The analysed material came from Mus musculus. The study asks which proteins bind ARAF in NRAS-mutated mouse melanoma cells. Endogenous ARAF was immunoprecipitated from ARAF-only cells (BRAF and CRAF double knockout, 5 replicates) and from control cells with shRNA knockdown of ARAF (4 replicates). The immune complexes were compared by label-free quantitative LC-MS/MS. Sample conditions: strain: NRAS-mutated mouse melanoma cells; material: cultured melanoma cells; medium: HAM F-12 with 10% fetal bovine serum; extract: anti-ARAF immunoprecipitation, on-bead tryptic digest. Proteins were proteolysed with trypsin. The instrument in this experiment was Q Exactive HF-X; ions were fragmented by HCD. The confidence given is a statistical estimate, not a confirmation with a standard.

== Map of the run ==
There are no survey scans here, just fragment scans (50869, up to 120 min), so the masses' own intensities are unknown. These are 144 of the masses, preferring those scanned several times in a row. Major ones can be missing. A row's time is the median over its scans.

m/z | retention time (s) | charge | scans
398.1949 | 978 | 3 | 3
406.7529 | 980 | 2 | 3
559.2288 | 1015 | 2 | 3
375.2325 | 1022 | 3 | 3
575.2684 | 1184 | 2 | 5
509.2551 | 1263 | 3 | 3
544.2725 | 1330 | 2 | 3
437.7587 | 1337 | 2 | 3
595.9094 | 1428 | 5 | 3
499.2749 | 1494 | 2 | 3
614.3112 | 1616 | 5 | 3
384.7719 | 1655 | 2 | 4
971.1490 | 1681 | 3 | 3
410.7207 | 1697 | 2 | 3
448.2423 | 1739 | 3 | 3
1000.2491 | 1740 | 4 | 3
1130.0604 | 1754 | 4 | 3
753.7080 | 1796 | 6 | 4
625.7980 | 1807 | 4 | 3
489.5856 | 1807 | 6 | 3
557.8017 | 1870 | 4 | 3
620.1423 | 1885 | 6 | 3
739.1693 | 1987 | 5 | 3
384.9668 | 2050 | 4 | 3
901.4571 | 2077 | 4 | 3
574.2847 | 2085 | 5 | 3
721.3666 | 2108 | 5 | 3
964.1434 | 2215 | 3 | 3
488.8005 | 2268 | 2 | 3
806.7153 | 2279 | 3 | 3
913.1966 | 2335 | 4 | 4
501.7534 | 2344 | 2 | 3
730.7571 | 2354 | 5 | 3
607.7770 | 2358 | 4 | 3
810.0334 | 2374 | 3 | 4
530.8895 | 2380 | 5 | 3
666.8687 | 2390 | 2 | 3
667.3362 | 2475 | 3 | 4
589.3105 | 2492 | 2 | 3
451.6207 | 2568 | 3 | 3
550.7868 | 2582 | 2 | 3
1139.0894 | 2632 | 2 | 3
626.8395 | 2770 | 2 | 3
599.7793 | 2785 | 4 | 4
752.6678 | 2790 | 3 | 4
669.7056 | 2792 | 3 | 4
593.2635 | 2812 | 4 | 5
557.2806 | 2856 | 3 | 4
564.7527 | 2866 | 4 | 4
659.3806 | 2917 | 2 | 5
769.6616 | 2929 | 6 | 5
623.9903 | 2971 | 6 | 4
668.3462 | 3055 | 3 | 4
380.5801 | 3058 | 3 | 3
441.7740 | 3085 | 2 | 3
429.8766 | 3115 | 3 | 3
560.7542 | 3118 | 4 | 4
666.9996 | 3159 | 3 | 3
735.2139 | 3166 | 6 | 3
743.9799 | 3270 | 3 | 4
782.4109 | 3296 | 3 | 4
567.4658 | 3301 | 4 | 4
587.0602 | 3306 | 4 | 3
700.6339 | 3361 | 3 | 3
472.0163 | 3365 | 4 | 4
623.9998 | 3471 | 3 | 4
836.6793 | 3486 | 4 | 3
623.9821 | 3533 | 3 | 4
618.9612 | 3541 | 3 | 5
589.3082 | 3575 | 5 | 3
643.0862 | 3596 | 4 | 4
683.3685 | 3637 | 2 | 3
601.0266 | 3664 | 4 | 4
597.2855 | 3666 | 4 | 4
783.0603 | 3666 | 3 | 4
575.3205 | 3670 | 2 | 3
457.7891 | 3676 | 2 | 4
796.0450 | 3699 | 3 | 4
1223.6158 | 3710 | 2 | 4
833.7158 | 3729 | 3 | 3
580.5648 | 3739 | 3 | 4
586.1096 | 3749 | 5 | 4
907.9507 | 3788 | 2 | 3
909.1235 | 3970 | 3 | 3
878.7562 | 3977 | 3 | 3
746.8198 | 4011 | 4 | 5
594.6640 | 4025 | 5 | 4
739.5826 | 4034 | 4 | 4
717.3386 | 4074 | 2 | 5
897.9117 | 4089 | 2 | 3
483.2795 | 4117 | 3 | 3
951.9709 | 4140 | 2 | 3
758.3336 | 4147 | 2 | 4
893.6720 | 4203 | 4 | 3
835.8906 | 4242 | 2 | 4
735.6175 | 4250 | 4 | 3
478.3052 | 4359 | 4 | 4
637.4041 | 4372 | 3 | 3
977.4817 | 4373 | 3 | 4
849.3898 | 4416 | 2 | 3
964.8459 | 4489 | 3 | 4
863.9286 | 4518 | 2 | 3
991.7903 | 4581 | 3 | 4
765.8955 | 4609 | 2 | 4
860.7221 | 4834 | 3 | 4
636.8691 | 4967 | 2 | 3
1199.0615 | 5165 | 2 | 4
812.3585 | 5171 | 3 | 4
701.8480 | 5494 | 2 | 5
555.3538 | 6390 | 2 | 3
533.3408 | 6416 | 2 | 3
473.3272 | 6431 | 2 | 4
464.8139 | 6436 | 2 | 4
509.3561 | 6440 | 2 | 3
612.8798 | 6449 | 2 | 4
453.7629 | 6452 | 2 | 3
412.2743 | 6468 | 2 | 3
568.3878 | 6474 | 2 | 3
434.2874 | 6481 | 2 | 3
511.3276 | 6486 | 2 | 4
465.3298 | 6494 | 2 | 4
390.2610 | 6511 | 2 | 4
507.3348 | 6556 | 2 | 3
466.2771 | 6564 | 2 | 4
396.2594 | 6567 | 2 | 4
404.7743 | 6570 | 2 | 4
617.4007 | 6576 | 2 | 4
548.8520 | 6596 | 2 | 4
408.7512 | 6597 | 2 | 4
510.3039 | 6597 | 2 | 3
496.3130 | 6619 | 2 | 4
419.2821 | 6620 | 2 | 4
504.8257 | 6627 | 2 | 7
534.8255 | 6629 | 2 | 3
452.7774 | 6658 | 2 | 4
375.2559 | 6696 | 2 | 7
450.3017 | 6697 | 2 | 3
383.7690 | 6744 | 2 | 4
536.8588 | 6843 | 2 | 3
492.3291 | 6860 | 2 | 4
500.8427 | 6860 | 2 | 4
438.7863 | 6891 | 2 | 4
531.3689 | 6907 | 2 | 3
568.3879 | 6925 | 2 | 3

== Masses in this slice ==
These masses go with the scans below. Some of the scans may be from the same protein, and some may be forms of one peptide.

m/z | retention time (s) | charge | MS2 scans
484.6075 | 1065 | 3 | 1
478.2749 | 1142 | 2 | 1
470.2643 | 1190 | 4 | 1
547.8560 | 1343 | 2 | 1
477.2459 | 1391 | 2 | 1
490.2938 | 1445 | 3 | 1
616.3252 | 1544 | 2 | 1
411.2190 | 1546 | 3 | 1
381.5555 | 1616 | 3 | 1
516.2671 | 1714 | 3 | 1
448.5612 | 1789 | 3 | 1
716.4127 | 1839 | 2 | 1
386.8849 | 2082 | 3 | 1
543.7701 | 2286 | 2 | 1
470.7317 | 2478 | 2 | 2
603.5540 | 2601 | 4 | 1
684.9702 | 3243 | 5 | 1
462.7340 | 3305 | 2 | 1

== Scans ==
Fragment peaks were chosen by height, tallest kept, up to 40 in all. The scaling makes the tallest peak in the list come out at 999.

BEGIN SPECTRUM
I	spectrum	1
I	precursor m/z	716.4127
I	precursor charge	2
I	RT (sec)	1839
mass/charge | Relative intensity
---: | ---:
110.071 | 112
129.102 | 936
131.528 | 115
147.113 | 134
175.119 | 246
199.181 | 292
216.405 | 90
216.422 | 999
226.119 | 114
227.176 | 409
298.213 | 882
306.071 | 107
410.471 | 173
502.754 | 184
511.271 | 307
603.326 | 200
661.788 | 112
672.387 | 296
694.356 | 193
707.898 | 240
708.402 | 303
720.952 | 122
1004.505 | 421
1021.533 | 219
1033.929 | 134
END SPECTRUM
Peaks accounted for: b3+ at 298.213; y8-NH3+ at 1004.505; b2+ at 227.176; y8++ at 511.271; precursor-NH3++ 13C at 708.402; y5+ at 672.387; a2+ at 199.181; y1+ at 175.119; precursor-NH3++ at 707.898; y8+ at 1021.533; y10++ at 603.326; y8-NH3++ at 502.754; imm(H) at 110.071
Candidate peptides:
  IIALPHDNRQVR | 90%

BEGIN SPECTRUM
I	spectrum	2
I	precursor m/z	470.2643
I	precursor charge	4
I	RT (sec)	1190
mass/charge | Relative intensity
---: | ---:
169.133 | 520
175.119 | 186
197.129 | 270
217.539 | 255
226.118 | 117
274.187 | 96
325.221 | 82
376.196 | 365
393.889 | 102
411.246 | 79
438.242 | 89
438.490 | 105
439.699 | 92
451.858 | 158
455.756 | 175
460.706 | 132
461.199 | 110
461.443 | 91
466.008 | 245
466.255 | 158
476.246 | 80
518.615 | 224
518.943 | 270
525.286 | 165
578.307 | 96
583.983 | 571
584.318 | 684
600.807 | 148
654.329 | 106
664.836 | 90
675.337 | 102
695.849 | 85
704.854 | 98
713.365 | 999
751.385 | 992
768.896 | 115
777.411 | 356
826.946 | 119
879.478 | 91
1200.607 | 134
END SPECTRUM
Peaks accounted for: y12++ at 713.365; y6+ at 751.385; y15+++ 13C at 584.318; y15+++ at 583.983; int PV-CO at 169.133; y6++ at 376.196; y13++ at 777.411; int PV at 197.129; precursor-NH3++++ at 466.008; y13+++ at 518.615; y1+ at 175.119; y4+ at 525.286; precursor-NH3++++ 13C at 466.255; y10++ at 600.807; y10+ at 1200.607; y14++ at 826.946; int PQ at 226.118; y13-NH3++ at 768.896; y5+ at 654.329; y15++++ 13C at 438.490; y12-NH3++ at 704.854; y2+ at 274.187; y7+ at 879.478; y11++ at 664.836; y15++++ at 438.242; b3+ at 325.221; y3+ at 411.246
Candidate peptides:
  KPVKPQSSFKPENHVR | 99%

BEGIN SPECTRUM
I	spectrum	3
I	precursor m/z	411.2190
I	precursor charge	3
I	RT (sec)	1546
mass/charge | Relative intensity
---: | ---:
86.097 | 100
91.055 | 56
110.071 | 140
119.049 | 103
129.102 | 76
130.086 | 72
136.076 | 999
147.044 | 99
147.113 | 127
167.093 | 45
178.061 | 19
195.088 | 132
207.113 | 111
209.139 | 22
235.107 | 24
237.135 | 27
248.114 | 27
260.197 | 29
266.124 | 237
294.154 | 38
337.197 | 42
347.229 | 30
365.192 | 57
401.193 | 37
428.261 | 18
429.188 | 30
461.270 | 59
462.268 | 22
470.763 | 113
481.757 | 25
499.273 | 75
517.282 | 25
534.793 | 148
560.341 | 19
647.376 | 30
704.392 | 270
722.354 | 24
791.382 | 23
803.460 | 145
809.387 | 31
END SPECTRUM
Peaks accounted for: imm(Y) at 136.076; y7+ at 704.392; int AGH at 266.124; y11++ at 534.793; y8+ at 803.460; imm(H) at 110.071; int GH at 195.088; y1+ at 147.113; y9++ at 470.763; a2+ at 207.113; imm(L/I) at 86.097; y1-H2O+ at 129.102; y10++ at 499.273; y1-NH3+ at 130.086; y4+ at 461.270; int AGHV at 365.192; int GH-CO at 167.093; int GHV at 294.154; a4+ at 401.193; y3+ at 347.229; y6+ at 647.376; b4+ at 429.188; y2+ at 260.197; int HV at 237.135; b2+ at 235.107; int HV-CO at 209.139; y5+ at 560.341
Candidate peptides:
  YAGHVGSVNSIK | 99%

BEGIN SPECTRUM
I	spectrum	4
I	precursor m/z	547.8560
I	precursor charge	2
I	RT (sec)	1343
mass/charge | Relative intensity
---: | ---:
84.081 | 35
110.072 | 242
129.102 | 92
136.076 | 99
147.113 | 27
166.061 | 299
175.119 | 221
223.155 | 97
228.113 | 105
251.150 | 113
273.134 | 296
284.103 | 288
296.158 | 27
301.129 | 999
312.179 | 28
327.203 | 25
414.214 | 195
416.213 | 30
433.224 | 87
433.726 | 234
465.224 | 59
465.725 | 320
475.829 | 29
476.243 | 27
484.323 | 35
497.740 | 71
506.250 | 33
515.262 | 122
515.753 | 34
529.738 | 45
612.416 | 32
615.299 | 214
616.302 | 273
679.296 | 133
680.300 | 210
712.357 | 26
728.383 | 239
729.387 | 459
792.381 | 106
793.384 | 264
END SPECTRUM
Peaks accounted for: y1+ at 175.119; imm(K-NH3) at 84.081; y4+ at 484.323; y5+ at 612.416; y8++ at 475.829
Candidate peptides:
  SGPIKKPVLR | 90%

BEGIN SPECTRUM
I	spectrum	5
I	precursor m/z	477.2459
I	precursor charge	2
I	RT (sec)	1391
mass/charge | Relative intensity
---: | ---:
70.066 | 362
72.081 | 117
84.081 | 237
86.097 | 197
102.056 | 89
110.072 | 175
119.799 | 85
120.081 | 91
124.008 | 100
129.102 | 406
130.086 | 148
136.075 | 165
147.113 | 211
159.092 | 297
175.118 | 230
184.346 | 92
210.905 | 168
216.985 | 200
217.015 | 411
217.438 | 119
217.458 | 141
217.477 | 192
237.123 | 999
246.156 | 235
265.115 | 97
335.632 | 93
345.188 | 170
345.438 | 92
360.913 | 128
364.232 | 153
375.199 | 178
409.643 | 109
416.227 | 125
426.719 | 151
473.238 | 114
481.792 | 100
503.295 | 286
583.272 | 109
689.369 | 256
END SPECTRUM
Peaks accounted for: a2+ at 237.123; imm(W) at 159.092; y4+ at 503.295; y5+ at 689.369; imm(K-NH3) at 84.081; y2+ at 246.156; y1+ at 175.118; y3+ at 375.199; y5++ at 345.188; imm(Y) at 136.075; y6++ at 426.719; b2+ at 265.115; imm(E) at 102.056
Candidate peptides:
  TYWKEAR | 99%

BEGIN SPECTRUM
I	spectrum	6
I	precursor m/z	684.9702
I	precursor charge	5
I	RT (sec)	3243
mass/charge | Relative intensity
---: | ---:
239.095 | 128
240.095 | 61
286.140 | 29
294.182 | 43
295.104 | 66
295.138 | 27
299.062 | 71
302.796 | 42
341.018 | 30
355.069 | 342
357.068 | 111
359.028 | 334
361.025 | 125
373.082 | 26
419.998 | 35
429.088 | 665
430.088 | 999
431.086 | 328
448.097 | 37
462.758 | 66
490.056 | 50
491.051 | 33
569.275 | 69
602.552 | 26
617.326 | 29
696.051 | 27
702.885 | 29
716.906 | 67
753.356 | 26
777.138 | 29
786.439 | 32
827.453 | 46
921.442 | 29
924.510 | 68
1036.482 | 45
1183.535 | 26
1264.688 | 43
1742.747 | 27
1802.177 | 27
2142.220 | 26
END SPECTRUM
Peaks accounted for: none
Candidate peptides: unassigned

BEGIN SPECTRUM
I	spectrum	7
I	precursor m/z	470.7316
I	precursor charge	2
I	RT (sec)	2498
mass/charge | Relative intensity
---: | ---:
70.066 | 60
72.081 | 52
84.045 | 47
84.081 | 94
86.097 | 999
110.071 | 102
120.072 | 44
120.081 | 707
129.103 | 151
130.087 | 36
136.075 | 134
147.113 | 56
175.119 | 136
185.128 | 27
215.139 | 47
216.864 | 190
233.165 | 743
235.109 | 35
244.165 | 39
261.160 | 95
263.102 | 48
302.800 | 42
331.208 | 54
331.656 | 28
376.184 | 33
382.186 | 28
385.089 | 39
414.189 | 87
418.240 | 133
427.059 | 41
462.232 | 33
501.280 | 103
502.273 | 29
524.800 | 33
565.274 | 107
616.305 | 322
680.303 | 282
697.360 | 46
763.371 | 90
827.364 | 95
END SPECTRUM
Peaks accounted for: imm(L/I) at 86.097; a2+ at 233.165; imm(F) at 120.081; y6-CH4SO+ at 616.305; y6+ at 680.303; y1+ at 175.119; y4+ at 418.240; y5+ at 565.274; y5-CH4SO+ at 501.280; b2+ at 261.160; y7+ at 827.364; y7-CH4SO+ at 763.371; y7++ at 414.189; y3+ at 331.208; imm(V) at 72.081; int FD at 263.102; int FD-CO at 235.109; b3+ at 376.184
Candidate peptides:
  LFDM[Oxidation]SGVR | 99%

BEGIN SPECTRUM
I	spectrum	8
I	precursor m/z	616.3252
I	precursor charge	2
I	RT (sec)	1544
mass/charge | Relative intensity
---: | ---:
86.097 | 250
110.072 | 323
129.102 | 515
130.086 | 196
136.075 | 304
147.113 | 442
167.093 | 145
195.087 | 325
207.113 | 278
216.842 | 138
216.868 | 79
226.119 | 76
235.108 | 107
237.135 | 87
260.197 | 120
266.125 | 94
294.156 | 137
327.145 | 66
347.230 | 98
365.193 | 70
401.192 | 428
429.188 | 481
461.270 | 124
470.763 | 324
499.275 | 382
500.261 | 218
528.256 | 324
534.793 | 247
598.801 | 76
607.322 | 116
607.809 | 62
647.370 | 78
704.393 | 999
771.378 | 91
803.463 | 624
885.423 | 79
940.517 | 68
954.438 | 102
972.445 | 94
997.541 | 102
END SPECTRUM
The same neutral mass as scan 3, at another charge and at about the same time. Recurring here: scan 3's y3+, y4+, y6+, y7+, y8+, y9++, y10++ and y11++.
Peaks accounted for: y7+ at 704.393; y8+ at 803.463; y1-H2O+ at 129.102; b4+ at 429.188; y1+ at 147.113; a4+ at 401.192; y10++ at 499.275; int GH at 195.087; y9++ at 470.763; b5+ at 528.256; imm(H) at 110.072; imm(Y) at 136.075; a2+ at 207.113; imm(L/I) at 86.097; y11++ at 534.793; a5+ at 500.261; y1-NH3+ at 130.086; int GH-CO at 167.093; int GHV at 294.156; y4+ at 461.270; y2+ at 260.197; precursor-H2O++ at 607.322; b2+ at 235.108; b10-H2O+ at 954.438; y10+ at 997.541; y3+ at 347.230; b10+ at 972.445; int AGH at 266.125; b8+ at 771.378; int HV at 237.135; b9+ at 885.423; y6+ at 647.370; int AGHV at 365.193; y9+ at 940.517; precursor-NH3++ at 607.809
Candidate peptides:
  YAGHVGSVNSIK | 99%

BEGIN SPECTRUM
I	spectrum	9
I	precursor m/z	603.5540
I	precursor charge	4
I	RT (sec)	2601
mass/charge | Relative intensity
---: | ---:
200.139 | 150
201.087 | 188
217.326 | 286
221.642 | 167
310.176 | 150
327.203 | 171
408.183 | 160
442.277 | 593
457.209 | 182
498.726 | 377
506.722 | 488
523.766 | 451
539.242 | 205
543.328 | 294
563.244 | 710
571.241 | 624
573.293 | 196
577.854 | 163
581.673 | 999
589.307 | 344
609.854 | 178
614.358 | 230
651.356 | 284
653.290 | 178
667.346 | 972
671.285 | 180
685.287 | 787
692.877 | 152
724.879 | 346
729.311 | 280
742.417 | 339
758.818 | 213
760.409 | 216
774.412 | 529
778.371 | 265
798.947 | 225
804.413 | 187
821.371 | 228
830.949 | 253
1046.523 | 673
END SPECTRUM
Peaks accounted for: y10+ at 1046.523; y10++ at 523.766; b7+ at 729.311; y8+ at 821.371; y11++ at 573.293; b2+ at 201.087
Candidate peptides:
  AENKGNDPNVNIVPKDGTGWASK | 60%

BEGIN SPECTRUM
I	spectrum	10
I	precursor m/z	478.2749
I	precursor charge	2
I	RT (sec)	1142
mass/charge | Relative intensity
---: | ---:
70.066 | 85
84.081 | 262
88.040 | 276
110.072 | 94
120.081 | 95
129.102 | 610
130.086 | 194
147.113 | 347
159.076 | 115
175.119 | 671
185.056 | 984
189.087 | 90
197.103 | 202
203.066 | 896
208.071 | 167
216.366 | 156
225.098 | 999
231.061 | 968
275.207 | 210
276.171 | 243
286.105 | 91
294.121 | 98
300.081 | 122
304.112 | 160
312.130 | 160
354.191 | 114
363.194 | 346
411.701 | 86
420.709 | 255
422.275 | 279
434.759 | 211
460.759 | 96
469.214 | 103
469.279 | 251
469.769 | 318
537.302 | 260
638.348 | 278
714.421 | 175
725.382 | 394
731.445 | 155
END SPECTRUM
Peaks accounted for: b2+ at 225.098; y1+ at 175.119; y7++ at 434.759; a2+ at 197.103; y6-NH3+ at 714.421; b3+ at 312.130; y6+ at 731.445; b3-H2O+ at 294.121; imm(H) at 110.072
Candidate peptides:
  SHSLSIRR | 98%

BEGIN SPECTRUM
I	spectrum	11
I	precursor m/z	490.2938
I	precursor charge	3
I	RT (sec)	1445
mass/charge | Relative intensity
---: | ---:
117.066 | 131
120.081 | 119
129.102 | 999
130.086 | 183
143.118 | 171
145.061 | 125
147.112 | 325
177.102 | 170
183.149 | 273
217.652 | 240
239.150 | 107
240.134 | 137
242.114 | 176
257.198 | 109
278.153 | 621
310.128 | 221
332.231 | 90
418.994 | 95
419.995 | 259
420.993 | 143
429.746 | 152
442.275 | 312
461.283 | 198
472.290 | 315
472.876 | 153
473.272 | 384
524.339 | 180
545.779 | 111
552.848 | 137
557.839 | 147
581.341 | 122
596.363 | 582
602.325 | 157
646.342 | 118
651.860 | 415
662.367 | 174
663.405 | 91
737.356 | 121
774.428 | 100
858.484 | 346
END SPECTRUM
Peaks accounted for: y1-H2O+ at 129.102; y2+ at 278.153; b11++ at 596.363; y7+ at 858.484; y1+ at 147.112; y11+++ at 442.275; y12+++ at 461.283; y1-NH3+ at 130.086; b3+ at 242.114; y5+ at 662.367; y7++ at 429.746; y9++ at 557.839; a2+ at 117.066; b2+ at 145.061; int PVLRD at 581.341
Candidate peptides:
  SGPIKKPVLRDMK | 99%

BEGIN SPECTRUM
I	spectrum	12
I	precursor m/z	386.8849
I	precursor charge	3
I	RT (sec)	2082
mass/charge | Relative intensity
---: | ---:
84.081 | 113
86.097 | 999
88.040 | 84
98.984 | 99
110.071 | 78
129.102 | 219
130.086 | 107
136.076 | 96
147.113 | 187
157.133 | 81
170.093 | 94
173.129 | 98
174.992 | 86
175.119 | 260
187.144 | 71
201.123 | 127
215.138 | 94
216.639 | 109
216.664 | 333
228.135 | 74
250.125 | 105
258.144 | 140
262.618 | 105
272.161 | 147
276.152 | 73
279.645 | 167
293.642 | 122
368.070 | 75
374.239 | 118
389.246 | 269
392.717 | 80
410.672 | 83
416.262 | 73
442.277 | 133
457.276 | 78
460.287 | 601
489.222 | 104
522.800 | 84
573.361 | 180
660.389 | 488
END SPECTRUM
Peaks accounted for: imm(L/I) at 86.097; y4+ at 460.287; y3+ at 389.246; y1+ at 175.119; y5+ at 573.361; y4-H2O+ at 442.277; b5++ at 293.642; b4+ at 489.222; int TI at 215.138; y9++ at 522.800; y8++ at 457.276; int TI-CO at 187.144
Candidate peptides:
  NMRSPIATIR | 99%

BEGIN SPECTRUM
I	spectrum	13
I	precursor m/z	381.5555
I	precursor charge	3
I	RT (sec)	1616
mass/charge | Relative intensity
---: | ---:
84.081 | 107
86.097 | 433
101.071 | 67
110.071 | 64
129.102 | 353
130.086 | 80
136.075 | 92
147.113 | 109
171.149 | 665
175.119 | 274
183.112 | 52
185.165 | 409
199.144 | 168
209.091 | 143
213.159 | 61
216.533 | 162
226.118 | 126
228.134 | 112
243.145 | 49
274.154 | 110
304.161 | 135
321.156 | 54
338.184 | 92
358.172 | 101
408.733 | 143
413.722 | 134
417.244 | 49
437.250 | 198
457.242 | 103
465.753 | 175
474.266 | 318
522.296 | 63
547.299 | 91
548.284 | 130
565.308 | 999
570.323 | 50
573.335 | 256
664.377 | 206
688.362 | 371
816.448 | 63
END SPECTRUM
Peaks accounted for: imm(L/I) at 86.097; a2+ at 185.165; y6+ at 688.362; y4+ at 474.266; y1+ at 175.119; y5+ at 573.335; y8++ at 465.753; y7++ at 408.733; y2+ at 304.161; imm(K-NH3) at 84.081; y4-NH3+ at 457.242; int NKD at 358.172; y9++ at 522.296; y7+ at 816.448; b2+ at 213.159; b5+ at 570.323; y3+ at 417.244
Candidate peptides:
  VINKDVGIER | 99%

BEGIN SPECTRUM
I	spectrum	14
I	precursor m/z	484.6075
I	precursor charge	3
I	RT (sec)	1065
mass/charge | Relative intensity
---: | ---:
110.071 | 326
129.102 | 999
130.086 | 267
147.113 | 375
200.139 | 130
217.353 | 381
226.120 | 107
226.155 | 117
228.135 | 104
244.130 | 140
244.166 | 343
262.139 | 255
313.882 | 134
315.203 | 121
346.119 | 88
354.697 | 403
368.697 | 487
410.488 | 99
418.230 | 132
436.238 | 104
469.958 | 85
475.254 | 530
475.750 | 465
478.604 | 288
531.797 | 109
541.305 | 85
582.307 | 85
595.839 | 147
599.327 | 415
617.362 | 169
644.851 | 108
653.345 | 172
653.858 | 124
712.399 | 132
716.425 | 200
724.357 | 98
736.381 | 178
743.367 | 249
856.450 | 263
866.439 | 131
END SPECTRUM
Peaks accounted for: y1-H2O+ at 129.102; b9++ at 475.254; b7++ at 368.697; b6+ at 599.327; y1+ at 147.113; imm(H) at 110.071; precursor-H2O+++ at 478.604; y1-NH3+ at 130.086; y2+ at 262.139; y6+ at 716.425; b7+ at 736.381; b12++ at 653.345; y5+ at 617.362; b11++ at 595.839; y2-H2O+ at 244.130; b8++ at 418.230; int VQ-CO at 200.139; b10++ at 531.797; b12-NH3++ at 644.851; int VQ at 228.135; b6-NH3+ at 582.307
Candidate peptides:
  RAVQSGHVNLKDK | 99%

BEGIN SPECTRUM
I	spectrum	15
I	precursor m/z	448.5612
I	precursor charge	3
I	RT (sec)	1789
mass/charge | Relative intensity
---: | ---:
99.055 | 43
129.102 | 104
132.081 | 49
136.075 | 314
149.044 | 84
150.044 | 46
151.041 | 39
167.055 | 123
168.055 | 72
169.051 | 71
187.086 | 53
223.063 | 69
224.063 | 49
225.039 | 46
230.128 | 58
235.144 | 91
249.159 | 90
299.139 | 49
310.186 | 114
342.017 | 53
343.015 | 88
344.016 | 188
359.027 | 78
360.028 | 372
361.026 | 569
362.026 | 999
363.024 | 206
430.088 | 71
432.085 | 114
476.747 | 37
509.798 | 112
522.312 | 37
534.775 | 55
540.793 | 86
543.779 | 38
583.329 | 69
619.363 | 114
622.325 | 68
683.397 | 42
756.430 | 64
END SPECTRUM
Peaks accounted for: y1-H2O+ at 129.102; y6+ at 756.430; a2+ at 230.128; b9++ at 534.775; y9++ at 543.779
Candidate peptides:
  AWENSPNLREK | 90%

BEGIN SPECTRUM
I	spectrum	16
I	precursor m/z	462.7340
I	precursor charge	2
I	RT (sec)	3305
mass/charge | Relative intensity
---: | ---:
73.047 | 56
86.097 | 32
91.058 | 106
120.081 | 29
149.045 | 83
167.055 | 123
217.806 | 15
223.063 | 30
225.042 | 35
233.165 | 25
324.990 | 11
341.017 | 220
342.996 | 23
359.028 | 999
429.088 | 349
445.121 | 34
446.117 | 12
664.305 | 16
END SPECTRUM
Peaks accounted for: imm(L/I) at 86.097; imm(F) at 120.081; a2+ at 233.165; y6+ at 664.305
Candidate peptides:
  LFDMSGVR | 60%

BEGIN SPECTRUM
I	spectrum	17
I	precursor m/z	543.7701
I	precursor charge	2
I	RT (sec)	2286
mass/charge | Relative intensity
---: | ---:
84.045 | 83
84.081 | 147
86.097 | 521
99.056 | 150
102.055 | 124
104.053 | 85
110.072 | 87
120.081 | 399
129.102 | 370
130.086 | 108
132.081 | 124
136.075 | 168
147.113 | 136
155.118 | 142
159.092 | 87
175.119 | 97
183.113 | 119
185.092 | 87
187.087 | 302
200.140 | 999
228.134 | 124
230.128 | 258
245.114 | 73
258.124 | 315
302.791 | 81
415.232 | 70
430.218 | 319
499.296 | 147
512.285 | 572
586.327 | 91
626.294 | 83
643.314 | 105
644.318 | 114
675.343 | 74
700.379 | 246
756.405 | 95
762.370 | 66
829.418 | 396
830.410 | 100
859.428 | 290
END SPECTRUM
Peaks accounted for: imm(L/I) at 86.097; y7+ at 829.418; b2+ at 258.124; a2+ at 230.128; y6+ at 700.379; y4+ at 499.296; imm(E) at 102.055; y1+ at 175.119; y5+ at 586.327; imm(W) at 159.092; imm(E-H2O) at 84.045
Candidate peptides:
  AWENSPNLR | 99%
Another precursor seems to contribute: NLPSYPGPNK (2+, m/z 543.78): y1+ at 147.113; b2+ at 228.134; y4+ at 415.232; y5+ at 512.285; y6+ at 675.343; y8+ at 859.428

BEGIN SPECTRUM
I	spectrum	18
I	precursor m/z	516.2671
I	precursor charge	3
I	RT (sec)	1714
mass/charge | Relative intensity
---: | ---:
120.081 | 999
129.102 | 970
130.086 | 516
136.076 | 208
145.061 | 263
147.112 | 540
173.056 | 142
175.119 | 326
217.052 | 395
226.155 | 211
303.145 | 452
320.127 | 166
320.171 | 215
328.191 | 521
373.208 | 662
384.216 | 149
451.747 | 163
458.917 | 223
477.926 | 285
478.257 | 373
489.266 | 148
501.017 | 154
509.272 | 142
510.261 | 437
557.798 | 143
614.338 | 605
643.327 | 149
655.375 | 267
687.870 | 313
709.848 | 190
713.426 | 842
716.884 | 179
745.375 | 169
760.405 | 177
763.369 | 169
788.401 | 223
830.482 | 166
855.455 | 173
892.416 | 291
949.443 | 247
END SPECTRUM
Peaks accounted for: imm(F) at 120.081; y1-H2O+ at 129.102; y3+ at 373.208; y11++ at 614.338; y1+ at 147.112; y6++ at 328.191; y1-NH3+ at 130.086; precursor-H2O+++ at 510.261; y13+++ 13C at 478.257; y12++ at 687.870; b8+ at 892.416; y13+++ at 477.926; y6+ at 655.375; a2+ at 145.061; b9+ at 949.443; y12+++ at 458.917; int PK at 226.155; b7+ at 763.369; b3+ at 320.127; y10++ at 557.798; b2+ at 173.056
Candidate peptides:
  DGFLRSSEGPKPEK | 99%

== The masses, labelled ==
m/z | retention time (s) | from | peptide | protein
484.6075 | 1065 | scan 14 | RAVQSGHVNLKDK | Taf7
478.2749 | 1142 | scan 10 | SHSLSIRR | Wdr37
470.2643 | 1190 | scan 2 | KPVKPQSSFKPENHVR | Prrc2c
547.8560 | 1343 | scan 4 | SGPIKKPVLR | Prrc2c
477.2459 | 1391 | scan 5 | TYWKEAR | Prrc2c
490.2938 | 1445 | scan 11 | SGPIKKPVLRDMK | Prrc2c
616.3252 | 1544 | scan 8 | YAGHVGSVNSIK | Wdr37
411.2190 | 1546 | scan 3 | YAGHVGSVNSIK | Wdr37
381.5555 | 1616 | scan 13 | VINKDVGIER | Prrc2c
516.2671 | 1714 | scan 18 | DGFLRSSEGPKPEK | Prrc2c
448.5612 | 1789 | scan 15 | AWENSPNLREK | Prrc2c
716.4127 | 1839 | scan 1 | IIALPHDNRQVR | Wdr37
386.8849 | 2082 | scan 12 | NMRSPIATIR | Wdr37
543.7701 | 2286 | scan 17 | AWENSPNLR | Prrc2c
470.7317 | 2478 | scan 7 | LFDM[Oxidation]SGVR | Wdr37
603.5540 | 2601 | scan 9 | AENKGNDPNVNIVPKDGTGWASK (uncertain) | Prrc2c, if the peptide is right
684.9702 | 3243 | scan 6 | unknown | -
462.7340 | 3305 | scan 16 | LFDMSGVR (uncertain) | Wdr37, if the peptide is right

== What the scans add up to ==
- Scans 1, 3, 7, 8, 10 and 12: 5 peptides of WD repeat-containing protein 37 (Wdr37, Q8CBE3). These scans cover residues 20-27, 195-206, 399-408 and 424-443 of its 496 residues. Scan 16 may belong here too.
- Scans 2, 4, 5, 11, 13, 15, 17 and 18: 8 peptides of Protein PRRC2C (Prrc2c, Q3TLH4). These scans cover residues 945-958, 988-1000, 1114-1123, 1142-1148, 1270-1285 and 2208-2218 of its 2846 residues. Scan 9 may belong here too.